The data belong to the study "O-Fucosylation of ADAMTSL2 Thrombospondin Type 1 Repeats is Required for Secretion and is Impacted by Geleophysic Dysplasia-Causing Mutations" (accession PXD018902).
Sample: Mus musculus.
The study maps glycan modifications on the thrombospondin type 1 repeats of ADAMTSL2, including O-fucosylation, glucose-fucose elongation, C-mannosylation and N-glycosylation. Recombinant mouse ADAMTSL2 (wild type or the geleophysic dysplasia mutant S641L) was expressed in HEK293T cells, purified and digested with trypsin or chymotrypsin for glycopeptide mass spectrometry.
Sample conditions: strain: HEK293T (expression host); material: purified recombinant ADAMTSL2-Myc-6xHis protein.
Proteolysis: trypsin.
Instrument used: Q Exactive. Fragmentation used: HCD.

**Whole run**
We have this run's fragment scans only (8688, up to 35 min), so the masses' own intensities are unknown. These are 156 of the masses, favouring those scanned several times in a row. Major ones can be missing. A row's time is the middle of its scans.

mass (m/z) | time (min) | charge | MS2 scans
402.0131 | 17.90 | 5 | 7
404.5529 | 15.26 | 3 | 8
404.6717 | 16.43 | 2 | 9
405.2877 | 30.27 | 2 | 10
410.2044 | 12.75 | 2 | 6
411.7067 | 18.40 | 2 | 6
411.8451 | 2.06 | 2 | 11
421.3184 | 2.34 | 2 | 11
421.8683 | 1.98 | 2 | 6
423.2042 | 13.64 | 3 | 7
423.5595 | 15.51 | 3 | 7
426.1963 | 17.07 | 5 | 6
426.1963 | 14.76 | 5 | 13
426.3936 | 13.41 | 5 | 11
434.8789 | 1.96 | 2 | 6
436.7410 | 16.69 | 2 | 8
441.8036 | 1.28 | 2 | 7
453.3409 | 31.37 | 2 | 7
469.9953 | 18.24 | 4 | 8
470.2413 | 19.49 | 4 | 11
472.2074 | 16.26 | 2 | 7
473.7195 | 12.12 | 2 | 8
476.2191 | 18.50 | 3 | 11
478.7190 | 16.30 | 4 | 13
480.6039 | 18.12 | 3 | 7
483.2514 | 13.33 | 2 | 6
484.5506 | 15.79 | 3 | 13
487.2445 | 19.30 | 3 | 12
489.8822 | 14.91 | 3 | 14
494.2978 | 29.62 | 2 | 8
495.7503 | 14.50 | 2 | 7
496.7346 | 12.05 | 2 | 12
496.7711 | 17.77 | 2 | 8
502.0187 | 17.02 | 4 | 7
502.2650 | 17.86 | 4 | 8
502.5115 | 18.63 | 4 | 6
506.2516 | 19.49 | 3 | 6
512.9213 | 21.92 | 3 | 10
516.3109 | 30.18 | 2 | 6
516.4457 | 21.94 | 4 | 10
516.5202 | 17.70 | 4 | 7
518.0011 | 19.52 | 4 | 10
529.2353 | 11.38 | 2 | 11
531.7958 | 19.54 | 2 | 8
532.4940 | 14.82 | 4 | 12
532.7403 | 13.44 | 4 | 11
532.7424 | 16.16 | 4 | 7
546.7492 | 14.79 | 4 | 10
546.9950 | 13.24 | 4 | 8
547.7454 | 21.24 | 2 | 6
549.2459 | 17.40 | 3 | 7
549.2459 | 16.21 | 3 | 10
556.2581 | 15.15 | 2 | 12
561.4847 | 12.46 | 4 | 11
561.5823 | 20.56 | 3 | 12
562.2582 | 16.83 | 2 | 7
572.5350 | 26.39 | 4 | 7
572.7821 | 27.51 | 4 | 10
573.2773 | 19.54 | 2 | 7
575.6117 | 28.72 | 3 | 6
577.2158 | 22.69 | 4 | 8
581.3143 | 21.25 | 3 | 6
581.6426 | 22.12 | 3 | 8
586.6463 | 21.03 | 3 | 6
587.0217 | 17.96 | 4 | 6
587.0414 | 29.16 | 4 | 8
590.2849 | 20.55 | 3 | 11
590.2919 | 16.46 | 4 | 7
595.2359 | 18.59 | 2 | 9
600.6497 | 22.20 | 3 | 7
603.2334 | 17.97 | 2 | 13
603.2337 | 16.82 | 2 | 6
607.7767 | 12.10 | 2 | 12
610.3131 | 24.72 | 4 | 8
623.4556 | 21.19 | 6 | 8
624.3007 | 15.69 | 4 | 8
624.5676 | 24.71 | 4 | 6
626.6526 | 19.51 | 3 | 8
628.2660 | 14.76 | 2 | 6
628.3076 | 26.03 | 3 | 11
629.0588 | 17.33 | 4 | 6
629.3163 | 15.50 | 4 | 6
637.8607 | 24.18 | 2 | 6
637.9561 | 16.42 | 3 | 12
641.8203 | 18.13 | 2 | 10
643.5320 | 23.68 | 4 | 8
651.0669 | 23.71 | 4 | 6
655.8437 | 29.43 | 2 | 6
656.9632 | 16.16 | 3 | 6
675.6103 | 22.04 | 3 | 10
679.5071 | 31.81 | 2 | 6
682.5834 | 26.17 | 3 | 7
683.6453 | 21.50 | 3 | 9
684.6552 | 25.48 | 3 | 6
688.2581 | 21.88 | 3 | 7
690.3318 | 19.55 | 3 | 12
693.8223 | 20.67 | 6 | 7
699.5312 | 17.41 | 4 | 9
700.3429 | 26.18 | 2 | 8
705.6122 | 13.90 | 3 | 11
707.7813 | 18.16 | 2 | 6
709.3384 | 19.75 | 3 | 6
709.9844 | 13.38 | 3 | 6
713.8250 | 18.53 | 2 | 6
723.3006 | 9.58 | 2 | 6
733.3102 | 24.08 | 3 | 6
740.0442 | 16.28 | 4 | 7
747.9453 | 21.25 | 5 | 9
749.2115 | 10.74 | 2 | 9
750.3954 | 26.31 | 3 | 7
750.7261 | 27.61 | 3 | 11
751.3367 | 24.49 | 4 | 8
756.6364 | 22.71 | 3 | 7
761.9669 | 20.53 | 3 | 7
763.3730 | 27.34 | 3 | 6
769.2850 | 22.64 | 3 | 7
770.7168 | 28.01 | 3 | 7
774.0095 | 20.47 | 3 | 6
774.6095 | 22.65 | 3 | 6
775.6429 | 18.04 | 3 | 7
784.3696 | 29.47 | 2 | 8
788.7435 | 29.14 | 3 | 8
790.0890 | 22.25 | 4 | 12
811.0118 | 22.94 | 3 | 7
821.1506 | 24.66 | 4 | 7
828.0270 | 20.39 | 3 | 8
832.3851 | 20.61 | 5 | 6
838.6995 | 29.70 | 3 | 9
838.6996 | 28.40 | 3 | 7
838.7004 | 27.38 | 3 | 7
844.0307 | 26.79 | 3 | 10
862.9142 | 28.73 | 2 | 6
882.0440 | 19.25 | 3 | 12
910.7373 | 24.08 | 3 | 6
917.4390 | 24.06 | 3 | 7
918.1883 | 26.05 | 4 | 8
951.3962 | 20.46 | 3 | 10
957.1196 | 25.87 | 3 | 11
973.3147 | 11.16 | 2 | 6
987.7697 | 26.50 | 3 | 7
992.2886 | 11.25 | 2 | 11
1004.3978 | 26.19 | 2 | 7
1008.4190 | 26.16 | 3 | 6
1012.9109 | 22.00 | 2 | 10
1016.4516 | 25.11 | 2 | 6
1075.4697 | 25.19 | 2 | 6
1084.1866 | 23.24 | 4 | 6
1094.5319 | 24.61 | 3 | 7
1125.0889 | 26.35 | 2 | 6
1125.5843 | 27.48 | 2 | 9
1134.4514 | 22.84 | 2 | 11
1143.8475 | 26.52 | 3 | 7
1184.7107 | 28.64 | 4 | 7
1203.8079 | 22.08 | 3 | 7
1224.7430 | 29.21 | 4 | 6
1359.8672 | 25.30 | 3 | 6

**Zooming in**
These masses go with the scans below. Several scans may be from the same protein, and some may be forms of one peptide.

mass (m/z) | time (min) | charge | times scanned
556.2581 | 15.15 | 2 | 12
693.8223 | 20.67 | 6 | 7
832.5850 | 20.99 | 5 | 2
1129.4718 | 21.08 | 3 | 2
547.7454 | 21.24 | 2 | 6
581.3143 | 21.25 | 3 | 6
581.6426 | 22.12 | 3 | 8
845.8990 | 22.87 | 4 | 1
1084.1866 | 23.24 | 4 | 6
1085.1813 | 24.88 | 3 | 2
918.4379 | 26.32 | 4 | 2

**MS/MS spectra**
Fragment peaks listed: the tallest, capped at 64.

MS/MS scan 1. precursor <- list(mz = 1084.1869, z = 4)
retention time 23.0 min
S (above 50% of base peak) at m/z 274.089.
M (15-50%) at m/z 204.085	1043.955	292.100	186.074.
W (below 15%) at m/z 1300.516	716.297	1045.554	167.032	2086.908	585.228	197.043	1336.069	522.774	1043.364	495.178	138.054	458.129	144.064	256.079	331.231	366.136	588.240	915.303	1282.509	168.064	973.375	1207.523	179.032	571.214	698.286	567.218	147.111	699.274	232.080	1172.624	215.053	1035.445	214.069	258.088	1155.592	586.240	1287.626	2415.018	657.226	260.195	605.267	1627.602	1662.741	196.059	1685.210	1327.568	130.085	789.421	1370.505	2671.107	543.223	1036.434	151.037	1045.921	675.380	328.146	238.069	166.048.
First choice: unassigned

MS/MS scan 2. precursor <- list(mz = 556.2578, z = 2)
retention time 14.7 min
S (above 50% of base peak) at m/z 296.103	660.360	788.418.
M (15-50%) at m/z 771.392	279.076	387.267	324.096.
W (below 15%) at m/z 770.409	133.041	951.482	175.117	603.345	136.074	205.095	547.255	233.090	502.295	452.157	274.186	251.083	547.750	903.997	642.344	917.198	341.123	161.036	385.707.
First choice: C[+57.0215]YQGTDIVR
Assignment confidence: secure, 99%
Annotation:
296.103 a2+
660.360 y6+
788.418 y7+
771.392 y7-NH3+
387.267 y3+
324.096 b2+
770.409 y7-H2O+
133.041 a1+
951.482 y8+
175.117 y1+
603.345 y5+
136.074 immonium Y
547.255 p-H2O++
502.295 y4+
452.157 b3+
274.186 y2+
547.750 p-NH3++
642.344 y6-H2O+
385.707 y7-H2O++

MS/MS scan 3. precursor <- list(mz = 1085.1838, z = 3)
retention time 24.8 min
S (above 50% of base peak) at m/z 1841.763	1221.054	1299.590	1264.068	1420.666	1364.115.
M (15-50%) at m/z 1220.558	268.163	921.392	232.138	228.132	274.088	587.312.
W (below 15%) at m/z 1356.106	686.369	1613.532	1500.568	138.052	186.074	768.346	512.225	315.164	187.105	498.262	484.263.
First choice: VSVQLEASPAFLAVPEKEQETYC[+57.0215]IC[+57.0215]GN[+0.9840]GR
Assignment confidence: probable, 85%
Annotation:
1841.763 y15+
1221.054 y21++ M+1
1299.590 y23++
1264.068 y22++
1420.666 y25++
1364.115 y24++
1220.558 y21++
268.163 b3-H2O+
921.392 y15++
232.138 y2+
228.132 internal VQ
315.164 internal SVQ
187.105 b2+

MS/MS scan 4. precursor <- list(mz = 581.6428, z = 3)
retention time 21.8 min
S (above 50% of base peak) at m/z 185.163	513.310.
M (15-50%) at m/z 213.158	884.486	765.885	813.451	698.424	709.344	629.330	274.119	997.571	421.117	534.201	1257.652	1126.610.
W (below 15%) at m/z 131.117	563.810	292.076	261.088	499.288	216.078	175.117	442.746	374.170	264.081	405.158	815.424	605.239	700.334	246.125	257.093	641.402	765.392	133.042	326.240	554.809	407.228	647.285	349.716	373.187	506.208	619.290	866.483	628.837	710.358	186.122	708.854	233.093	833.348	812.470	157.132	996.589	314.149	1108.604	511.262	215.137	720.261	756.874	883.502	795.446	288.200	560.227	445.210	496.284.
First choice: LVLC[+57.0215]MELAN[+0.9840]GKPQIR
Assignment confidence: secure, 99%
Annotation:
185.163 a2+
513.310 y4+
213.158 b2+
884.486 y8+
765.885 y13++
813.451 y7+
698.424 y6+
709.344 y12++
629.330 y11++
274.119 internal LC[+57.0215]
997.571 y9+
421.117 internal C[+57.0215]ME
534.201 internal LC[+57.0215]ME
1257.652 y11+
1126.610 y10+
563.810 y10++
292.076 internal C[+57.0215]M
261.088 internal ME
499.288 y9++
175.117 y1+
442.746 y8++
374.170 internal MEL
264.081 internal C[+57.0215]M-CO
405.158 internal LC[+57.0215]M
815.424 y14++
700.334 y12-H2O++
246.125 internal LC[+57.0215]-CO
641.402 y5+
133.042 immonium C(cam)
326.240 b3+
554.809 y10-H2O++
407.228 y7++
349.716 y6++
373.187 internal VLC[+57.0215]
186.122 internal GK
233.093 internal ME-CO
1108.604 y10-H2O+
756.874 y13-H2O++
288.200 y2+
445.210 internal MELA
496.284 y4-NH3+

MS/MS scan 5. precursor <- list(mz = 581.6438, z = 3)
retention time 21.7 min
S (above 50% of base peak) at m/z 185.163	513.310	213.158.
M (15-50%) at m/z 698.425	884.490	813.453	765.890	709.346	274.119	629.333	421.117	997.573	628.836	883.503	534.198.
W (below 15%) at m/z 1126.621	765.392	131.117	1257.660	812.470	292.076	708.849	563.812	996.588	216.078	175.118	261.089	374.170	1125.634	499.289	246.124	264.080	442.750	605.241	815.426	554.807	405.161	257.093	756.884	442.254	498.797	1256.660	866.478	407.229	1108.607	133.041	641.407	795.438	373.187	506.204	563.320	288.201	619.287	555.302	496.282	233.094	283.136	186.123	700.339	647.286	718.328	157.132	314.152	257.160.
The same precursor as scan 4 and at about the same time. Recurring here: that scan's y9++, y10+, y10++, y11+, y11++, y12++, y13++ and y14++.
First choice: LVLC[+57.0215]MELAN[+0.9840]GKPQIR
Assignment confidence: secure, 99%
Annotation:
185.163 a2+
513.310 y4+
213.158 b2+
698.425 y6+
884.490 y8+
813.453 y7+
765.890 y13++
709.346 y12++
274.119 internal LC[+57.0215]
629.333 y11++
421.117 internal C[+57.0215]ME
997.573 y9+
534.198 internal LC[+57.0215]ME
1126.621 y10+
1257.660 y11+
292.076 internal C[+57.0215]M
563.812 y10++
175.118 y1+
261.089 internal ME
374.170 internal MEL
499.289 y9++
246.124 internal LC[+57.0215]-CO
264.080 internal C[+57.0215]M-CO
442.750 y8++
815.426 y14++
554.807 y10-H2O++
405.161 internal LC[+57.0215]M
756.884 y13-H2O++
407.229 y7++
1108.607 y10-H2O+
133.041 immonium C(cam)
641.407 y5+
373.187 internal VLC[+57.0215]
288.201 y2+
555.302 y10-NH3++
496.282 y4-NH3+
233.094 internal ME-CO
186.123 internal GK
700.339 y12-H2O++
257.160 y4++

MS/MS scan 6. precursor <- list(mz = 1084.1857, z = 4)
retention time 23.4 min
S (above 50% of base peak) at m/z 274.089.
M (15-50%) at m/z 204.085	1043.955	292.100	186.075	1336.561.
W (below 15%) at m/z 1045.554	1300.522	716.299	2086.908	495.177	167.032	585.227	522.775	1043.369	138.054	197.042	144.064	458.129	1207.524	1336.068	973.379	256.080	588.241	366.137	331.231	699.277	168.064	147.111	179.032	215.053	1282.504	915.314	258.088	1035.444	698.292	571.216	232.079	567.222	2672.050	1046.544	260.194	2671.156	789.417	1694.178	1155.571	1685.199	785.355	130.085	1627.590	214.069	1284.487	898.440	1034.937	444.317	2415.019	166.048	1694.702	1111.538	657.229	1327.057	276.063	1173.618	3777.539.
First choice: unassigned

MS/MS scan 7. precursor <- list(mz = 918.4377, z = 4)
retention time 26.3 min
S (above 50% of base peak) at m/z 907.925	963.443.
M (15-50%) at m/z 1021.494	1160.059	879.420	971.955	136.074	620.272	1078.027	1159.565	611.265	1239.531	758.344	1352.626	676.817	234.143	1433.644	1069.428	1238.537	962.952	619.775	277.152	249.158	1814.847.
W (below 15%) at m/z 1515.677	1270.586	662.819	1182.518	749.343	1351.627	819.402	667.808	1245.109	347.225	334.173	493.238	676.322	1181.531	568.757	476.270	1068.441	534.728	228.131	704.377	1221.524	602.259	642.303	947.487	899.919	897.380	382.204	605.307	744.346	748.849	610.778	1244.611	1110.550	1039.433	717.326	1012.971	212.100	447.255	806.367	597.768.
First choice: DQYIIFGTEDGIYTLNLNELHEATMEQLFPR
Assignment confidence: outside chance, 25%
Annotation:
1021.494 y8+
1160.059 y19++
136.074 immonium Y
1239.531 b11+
1352.626 b12+
962.952 y16-NH3++
1515.677 b13+
1182.518 b10+
819.402 b7-H2O+
1245.109 y21++
334.173 internal GIY
1221.524 b11-H2O+

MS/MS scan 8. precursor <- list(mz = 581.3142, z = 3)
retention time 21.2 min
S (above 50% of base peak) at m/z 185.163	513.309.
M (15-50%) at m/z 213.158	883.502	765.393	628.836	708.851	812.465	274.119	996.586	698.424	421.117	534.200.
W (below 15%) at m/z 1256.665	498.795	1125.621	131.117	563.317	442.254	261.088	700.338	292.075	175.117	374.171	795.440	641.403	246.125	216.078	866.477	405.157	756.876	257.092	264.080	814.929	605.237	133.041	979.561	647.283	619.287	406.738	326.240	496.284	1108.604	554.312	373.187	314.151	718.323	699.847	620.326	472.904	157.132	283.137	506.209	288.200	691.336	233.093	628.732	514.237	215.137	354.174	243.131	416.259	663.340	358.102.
Against scan 4, this peptide measures about 0.99 Da lighter. Shared peaks include that scan's b2+, b3+, y1+, y2+, y4+, y5+ and y6+. Shifted by that mass, divided by the ion's charge: that scan's y7+ to 812.465, y7++ to 406.738, y8+ to 883.502, y8++ to 442.254, y9+ to 996.586.
First choice: LVLC[+57.0215]MELANGKPQIR
Assignment confidence: secure, 99%
Annotation:
185.163 a2+
513.309 y4+
213.158 b2+
883.502 y8+
765.393 y13++
628.836 y11++
708.851 y12++
812.465 y7+
274.119 internal LC[+57.0215]
996.586 y9+
698.424 y6+
421.117 internal C[+57.0215]ME
534.200 internal LC[+57.0215]ME
1256.665 y11+
498.795 y9++
1125.621 y10+
563.317 y10++
442.254 y8++
261.088 internal ME
700.338 y12-NH3++
292.075 internal C[+57.0215]M
175.117 y1+
374.171 internal MEL
795.440 y7-NH3+
641.403 y5+
246.125 internal LC[+57.0215]-CO
866.477 y8-NH3+
405.157 internal LC[+57.0215]M
756.876 y13-NH3++
264.080 internal C[+57.0215]M-CO
814.929 y14++
133.041 immonium C(cam)
979.561 y9-NH3+
406.738 y7++
326.240 b3+
496.284 y4-NH3+
1108.604 y10-NH3+
554.312 y10-H2O++
373.187 internal VLC[+57.0215]
699.847 y12-H2O++
620.326 y11-NH3++
472.904 y12+++
288.200 y2+
233.093 internal ME-CO
215.137 internal EL-CO
243.131 internal EL
416.259 y3+

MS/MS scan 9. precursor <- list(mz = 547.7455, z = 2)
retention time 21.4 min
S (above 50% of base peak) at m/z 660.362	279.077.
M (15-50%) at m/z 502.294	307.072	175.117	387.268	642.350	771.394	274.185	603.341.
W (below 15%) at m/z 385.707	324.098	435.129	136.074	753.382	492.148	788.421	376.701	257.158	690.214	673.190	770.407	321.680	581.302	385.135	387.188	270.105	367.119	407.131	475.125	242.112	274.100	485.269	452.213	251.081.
Relative to scan 2, this peptide measures about 17.02 Da lighter. Recurring here: scan 2's y1+, y2+, y3+, y4+, y5+, y6+ and y7+. Moved by the same mass: that scan's b2+ to 307.072, b3+ to 435.129.
First choice: C[+39.9949]YQGTDIVR
Assignment confidence: favoured, 75%
Annotation:
660.362 y6+
279.077 a2+
502.294 y4+
307.072 b2+
175.117 y1+
387.268 y3+
642.350 y6-H2O+
771.394 y7-NH3+
274.185 y2+
603.341 y5+
385.707 y7-H2O++
435.129 b3+
136.074 immonium Y
492.148 b4+
788.421 y7+
257.158 y2-NH3+
690.214 b6-H2O+
770.407 y7-H2O+
321.680 y6-H2O++
407.131 a3+
475.125 b4-NH3+
274.100 internal GTD
485.269 y4-NH3+

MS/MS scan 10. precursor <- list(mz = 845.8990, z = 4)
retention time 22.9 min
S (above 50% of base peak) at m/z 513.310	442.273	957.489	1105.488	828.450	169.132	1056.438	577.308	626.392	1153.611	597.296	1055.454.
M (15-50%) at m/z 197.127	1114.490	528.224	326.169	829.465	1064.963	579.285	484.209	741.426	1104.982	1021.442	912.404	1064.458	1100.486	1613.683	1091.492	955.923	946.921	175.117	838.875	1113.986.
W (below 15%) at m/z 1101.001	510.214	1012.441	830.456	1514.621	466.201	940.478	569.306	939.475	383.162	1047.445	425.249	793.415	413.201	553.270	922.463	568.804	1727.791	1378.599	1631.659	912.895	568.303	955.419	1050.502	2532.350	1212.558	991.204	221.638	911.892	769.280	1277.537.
First choice: SGTHTLPVEQGDMQGHFSMSVPVESDIAPVAR at M+1
Assignment confidence: favoured, 65%
Other possibilities: SGTHTLPVEQ[+0.9840]GDMQGHFSMSVPVESDIAPVAR [outside chance, 15%]; SGTHTLPVEQGDMQ[+0.9840]GHFSMSVPVESDIAPVAR [outside chance, 10%]
Annotation (first sequence):
513.310 y5+
442.273 y4+
957.489 y9+
1105.488 b21-NH3++
828.450 y8+
169.132 internal PV-CO
577.308 y11++
626.392 y6+
1153.611 y11+
597.296 b6+
1055.454 b20-H2O++
197.127 internal PV
1114.490 b21++ M+1
528.224 internal PVESD
326.169 internal PVE
1064.963 b20++ M+1
579.285 b6-H2O+
484.209 b5+
741.426 y7+
1104.982 b21-H2O++
1064.458 b20++
955.923 b18++ M+1
946.921 b18-NH3++
175.117 y1+
1113.986 b21++
1012.441 b19-NH3++
466.201 b5-H2O+
940.478 y9-NH3+
569.306 y11-NH3++ M+1
939.475 y9-H2O+
383.162 b4+
425.249 y4-NH3+
793.415 b8+
413.201 internal PVES
922.463 b9+
568.804 y11-NH3++
568.303 y11-H2O++
955.419 b18++
1050.502 b10+
221.638 y4++
911.892 b17++

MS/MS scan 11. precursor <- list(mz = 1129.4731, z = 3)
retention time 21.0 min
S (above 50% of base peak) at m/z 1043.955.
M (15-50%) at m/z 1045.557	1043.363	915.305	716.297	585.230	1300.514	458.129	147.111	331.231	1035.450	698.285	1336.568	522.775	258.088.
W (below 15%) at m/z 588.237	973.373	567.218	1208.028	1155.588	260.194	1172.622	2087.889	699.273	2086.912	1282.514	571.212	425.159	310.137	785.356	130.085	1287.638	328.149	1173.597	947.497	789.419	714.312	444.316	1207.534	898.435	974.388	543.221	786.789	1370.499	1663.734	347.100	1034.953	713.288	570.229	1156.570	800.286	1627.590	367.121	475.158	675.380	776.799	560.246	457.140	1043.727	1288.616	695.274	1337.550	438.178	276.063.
First choice: QAC[+57.0215]DLQPC[+57.0215]PTEPPDDSC[+57.0215]QDQPGTNC[+57.0215]ALAIK
Assignment confidence: secure, 99%
Annotation:
1043.955 y19++
716.297 b6+
585.230 internal PC[+57.0215]PTE
1300.514 b11+
458.129 b4-NH3+
147.111 y1+
331.231 y3+
1035.450 y19-NH3++
698.285 b6-H2O+
522.775 y10++
258.088 internal PC[+57.0215]
588.237 b5+
973.373 b8+
1208.028 y22++ M+1
1155.588 y11-NH3+
260.194 y2+
1172.622 y11+
699.273 b6-NH3+
2086.912 y19+
1282.514 b11-H2O+
571.212 b5-NH3+
310.137 internal PPD
130.085 y1-NH3+
1287.638 y12+
328.149 internal PTE
947.497 y9+
789.419 y7+
444.316 y4+
1207.534 y22++
347.100 internal AC[+57.0215]D
1034.953 y19-H2O++
570.229 b5-H2O+
475.158 b4+
675.380 y6+
560.246 a5+
457.140 b4-H2O+
276.063 internal C[+57.0215]D

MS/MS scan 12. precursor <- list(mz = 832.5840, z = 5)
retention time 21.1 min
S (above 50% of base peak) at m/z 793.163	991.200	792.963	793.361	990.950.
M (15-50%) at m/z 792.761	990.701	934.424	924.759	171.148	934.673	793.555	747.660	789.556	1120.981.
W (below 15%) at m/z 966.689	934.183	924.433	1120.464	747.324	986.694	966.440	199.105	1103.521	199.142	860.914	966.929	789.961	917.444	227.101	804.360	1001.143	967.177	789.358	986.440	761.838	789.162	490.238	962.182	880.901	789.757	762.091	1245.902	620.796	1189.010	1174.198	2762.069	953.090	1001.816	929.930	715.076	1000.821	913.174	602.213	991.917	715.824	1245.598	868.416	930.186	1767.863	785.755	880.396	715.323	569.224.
First choice: VVPESQC[+57.0215]QTETKPLAIHPC[+57.0215]GDKN[+0.9840]C[+57.0215]PAHWLAQDWER
Assignment confidence: favoured, 70%
Other possibilities: VVPESQC[+57.0215]QTETKPLAIHPC[+57.0215]GDKNC[+57.0215]PAHWLAQDWER at M+1 [outside chance, 10%]
Annotation (first sequence):
793.163 y33^5 M+1
792.963 y33^5
793.361 y33^5 M+2
924.759 y23+++
171.148 a2+
793.555 y33^5 M+3
747.660 y18+++
1120.981 y18++
1103.521 y8+
199.142 b2+
917.444 y7+
804.360 y6+
1001.143 y25+++
490.238 y3+
620.796 y9++

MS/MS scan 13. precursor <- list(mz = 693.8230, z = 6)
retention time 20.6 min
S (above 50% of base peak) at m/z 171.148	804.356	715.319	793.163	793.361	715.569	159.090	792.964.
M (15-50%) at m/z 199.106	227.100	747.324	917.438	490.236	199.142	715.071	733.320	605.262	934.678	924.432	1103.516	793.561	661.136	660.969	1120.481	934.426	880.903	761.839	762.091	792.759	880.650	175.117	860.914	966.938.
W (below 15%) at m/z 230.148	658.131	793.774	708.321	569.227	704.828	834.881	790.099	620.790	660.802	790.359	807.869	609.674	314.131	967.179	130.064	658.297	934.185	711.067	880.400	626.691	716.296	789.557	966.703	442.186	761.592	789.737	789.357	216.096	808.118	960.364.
First choice: VVPESQC[+57.0215]QTETKPLAIHPC[+57.0215]GDKNC[+57.0215]PAHWLAQDWER
Assignment confidence: probable, 90%
Annotation:
171.148 a2+
804.356 y6+
159.090 immonium W
199.106 internal PE-CO
227.100 internal PE
747.324 y18+++
917.438 y7+
490.236 y3+
199.142 b2+
733.320 y5+
605.262 y4+
924.432 y23+++
1103.516 y8+
661.136 y33^6 M+2
660.969 y33^6 M+1
1120.481 y18++
175.117 y1+
230.148 internal TK
704.828 y11++
620.790 y9++
660.802 y33^6
314.131 internal PES
716.296 y5-NH3+
442.186 internal PESQ
216.096 internal SQ

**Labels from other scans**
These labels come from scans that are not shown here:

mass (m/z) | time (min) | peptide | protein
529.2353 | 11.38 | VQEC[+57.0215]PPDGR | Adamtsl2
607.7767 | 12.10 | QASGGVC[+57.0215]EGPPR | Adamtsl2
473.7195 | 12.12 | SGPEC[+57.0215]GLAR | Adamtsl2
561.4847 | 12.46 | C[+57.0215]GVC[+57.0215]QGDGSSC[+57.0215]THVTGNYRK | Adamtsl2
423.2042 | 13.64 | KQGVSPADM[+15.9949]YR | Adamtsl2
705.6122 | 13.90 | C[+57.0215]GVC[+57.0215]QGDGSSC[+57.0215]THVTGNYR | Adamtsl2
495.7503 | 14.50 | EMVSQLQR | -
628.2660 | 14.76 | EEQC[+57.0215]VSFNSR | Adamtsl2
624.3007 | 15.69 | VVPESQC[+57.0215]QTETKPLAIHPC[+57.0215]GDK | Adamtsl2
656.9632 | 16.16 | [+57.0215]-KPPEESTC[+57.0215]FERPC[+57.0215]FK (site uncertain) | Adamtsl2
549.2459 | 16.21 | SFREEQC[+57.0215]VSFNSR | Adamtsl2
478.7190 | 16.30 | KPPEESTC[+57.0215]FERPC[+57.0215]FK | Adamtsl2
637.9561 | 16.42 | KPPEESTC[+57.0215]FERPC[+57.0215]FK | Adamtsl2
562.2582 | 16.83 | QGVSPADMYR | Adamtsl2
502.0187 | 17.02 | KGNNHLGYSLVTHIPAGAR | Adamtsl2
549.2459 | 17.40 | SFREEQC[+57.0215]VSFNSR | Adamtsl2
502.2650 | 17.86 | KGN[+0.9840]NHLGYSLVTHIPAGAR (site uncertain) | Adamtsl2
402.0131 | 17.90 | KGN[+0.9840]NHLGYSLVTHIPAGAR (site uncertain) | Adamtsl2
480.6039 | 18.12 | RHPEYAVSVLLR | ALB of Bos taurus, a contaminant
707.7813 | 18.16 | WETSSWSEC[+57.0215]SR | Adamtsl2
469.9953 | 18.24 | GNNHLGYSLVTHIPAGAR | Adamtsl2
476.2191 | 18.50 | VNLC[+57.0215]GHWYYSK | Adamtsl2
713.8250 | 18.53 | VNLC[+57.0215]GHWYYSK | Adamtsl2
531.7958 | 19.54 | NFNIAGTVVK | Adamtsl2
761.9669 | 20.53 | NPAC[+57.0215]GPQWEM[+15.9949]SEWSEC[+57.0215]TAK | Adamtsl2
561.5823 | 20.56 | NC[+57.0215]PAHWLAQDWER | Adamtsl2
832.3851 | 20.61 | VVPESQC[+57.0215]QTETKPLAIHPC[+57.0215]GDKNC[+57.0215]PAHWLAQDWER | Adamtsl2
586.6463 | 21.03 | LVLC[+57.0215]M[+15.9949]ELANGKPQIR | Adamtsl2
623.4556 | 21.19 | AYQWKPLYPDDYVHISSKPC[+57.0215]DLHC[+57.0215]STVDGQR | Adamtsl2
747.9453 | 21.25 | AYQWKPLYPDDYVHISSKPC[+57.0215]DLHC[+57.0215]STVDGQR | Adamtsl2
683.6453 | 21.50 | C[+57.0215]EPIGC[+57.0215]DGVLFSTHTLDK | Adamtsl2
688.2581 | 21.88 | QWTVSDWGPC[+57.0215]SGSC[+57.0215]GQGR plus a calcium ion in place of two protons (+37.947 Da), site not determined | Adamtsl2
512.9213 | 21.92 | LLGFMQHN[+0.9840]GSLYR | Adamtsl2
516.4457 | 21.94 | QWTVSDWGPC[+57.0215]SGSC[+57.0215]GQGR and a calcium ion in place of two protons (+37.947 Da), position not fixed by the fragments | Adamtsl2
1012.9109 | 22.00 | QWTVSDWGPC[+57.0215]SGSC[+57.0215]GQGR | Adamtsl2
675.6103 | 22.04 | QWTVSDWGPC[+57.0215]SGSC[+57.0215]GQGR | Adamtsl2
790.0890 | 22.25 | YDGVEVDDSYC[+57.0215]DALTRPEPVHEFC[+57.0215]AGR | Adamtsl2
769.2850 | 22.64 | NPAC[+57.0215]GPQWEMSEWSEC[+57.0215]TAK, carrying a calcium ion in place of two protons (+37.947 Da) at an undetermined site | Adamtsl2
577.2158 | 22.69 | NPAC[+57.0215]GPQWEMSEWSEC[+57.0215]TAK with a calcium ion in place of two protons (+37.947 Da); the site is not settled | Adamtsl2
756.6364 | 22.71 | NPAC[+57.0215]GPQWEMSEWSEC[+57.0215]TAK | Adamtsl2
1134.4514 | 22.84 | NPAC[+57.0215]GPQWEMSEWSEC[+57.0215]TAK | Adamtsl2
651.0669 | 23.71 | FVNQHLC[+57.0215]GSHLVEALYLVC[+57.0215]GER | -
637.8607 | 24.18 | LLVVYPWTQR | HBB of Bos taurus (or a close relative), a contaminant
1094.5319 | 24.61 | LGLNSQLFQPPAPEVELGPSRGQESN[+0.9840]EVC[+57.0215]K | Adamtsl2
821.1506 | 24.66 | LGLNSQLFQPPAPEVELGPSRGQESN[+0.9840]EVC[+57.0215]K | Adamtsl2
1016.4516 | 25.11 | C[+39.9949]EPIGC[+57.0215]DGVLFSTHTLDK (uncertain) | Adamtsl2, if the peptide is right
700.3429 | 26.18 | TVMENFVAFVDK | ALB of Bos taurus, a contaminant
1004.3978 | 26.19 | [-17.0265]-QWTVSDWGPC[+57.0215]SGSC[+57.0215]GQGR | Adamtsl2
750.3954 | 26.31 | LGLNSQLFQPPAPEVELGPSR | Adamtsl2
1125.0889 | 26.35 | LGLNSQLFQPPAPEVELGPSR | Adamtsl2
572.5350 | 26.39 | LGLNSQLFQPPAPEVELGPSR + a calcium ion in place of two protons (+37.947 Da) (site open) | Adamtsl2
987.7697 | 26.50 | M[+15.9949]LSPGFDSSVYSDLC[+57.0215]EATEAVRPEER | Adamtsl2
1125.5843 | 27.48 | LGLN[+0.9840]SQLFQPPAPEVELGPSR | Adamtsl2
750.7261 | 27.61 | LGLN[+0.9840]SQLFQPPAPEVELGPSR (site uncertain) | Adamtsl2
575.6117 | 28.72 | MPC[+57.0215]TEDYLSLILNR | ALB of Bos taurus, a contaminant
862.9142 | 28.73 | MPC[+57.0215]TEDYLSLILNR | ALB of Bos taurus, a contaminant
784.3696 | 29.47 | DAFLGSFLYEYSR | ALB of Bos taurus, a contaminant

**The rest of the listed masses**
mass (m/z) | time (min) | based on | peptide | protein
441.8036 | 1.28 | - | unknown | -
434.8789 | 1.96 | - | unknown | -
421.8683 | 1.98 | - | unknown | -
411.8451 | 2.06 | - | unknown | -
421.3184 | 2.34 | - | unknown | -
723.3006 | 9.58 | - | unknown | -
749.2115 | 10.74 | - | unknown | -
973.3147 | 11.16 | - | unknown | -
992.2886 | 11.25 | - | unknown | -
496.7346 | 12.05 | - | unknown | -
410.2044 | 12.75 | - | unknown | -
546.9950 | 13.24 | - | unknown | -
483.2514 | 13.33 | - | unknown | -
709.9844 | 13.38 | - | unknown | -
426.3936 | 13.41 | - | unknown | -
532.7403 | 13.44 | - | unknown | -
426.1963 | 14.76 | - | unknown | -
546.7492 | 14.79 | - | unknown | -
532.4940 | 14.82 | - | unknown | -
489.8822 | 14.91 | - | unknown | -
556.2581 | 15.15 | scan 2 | C[+57.0215]YQGTDIVR | Adamtsl2
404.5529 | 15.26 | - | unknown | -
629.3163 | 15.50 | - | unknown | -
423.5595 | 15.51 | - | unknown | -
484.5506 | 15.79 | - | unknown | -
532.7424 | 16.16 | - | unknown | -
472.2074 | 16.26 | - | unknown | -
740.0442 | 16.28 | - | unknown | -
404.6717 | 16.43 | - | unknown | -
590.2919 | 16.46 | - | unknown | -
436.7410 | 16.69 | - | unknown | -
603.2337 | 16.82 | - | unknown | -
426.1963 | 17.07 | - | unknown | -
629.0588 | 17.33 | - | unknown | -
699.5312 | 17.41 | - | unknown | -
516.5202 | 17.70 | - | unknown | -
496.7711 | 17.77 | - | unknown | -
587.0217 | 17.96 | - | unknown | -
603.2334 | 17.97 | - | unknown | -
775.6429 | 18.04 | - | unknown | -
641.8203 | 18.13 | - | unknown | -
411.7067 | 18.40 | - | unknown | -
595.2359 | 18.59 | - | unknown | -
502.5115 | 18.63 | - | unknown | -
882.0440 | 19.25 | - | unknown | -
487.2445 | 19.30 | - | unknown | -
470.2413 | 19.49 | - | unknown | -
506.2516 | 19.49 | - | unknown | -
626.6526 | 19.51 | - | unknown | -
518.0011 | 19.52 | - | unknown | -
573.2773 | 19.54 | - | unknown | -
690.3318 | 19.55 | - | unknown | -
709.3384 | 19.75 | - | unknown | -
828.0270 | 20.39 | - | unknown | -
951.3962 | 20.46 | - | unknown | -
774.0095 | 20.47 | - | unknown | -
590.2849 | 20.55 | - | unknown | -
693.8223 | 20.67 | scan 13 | VVPESQC[+57.0215]QTETKPLAIHPC[+57.0215]GDKNC[+57.0215]PAHWLAQDWER | Adamtsl2
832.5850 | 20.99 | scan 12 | VVPESQC[+57.0215]QTETKPLAIHPC[+57.0215]GDKN[+0.9840]C[+57.0215]PAHWLAQDWER (uncertain) | Adamtsl2, if the peptide is right
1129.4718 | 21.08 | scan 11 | QAC[+57.0215]DLQPC[+57.0215]PTEPPDDSC[+57.0215]QDQPGTNC[+57.0215]ALAIK | Adamtsl2
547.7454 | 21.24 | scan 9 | C[+39.9949]YQGTDIVR (uncertain) | Adamtsl2, if the peptide is right
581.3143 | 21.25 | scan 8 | LVLC[+57.0215]MELANGKPQIR | Adamtsl2
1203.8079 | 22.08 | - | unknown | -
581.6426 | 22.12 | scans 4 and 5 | LVLC[+57.0215]MELAN[+0.9840]GKPQIR | Adamtsl2
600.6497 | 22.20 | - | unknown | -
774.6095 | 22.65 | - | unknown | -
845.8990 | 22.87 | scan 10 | SGTHTLPVEQGDMQGHFSMSVPVESDIAPVAR at M+1 (modification uncertain) | A2M of Bos taurus, a contaminant
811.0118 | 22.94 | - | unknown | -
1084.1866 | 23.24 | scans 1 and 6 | unknown | -
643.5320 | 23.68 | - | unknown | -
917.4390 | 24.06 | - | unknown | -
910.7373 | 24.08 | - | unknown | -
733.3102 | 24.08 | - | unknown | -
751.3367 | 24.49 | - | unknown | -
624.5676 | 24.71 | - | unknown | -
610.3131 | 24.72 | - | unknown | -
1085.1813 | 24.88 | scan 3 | VSVQLEASPAFLAVPEKEQETYC[+57.0215]IC[+57.0215]GN[+0.9840]GR | A2M of Bos taurus, a contaminant
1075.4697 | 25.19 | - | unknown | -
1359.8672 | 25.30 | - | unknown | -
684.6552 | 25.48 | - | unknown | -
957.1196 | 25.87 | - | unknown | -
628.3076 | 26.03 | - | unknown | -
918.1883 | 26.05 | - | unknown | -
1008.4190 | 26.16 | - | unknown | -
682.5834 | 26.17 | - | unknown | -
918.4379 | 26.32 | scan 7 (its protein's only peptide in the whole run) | DQYIIFGTEDGIYTLNLNELHEATMEQLFPR (only a guess) | Map4k5, if the peptide is right (rests on one peptide)
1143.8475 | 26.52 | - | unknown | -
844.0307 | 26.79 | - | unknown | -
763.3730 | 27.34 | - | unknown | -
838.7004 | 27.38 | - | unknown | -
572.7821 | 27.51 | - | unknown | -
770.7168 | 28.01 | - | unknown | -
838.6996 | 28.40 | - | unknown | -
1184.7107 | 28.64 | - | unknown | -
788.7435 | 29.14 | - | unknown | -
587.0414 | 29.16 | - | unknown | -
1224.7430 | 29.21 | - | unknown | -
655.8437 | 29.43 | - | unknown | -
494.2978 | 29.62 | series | probably an ethoxylated polymer, in a series with steps of C2H4O | -
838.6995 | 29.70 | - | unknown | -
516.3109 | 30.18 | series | probably an ethoxylated polymer, in a series with steps of C2H4O | -
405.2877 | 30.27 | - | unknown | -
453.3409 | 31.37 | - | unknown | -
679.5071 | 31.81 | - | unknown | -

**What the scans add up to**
- Scans 2, 4, 5, 8, 11 and 13: 4 peptides of ADAMTS-like protein 2 (Adamtsl2, Q7TSK7). These scans cover residues 777-811, 824-838, 886-894 and 906-935 of its 957 residues. Scans 9 and 12 may belong here too.
- Scans 3 and 10: 2 peptides of Alpha-2-macroglobulin (A2M, Q7SIH1, Bos taurus), a common contaminant. These scans cover residues 508-539 and 826-854 of its 1510 residues.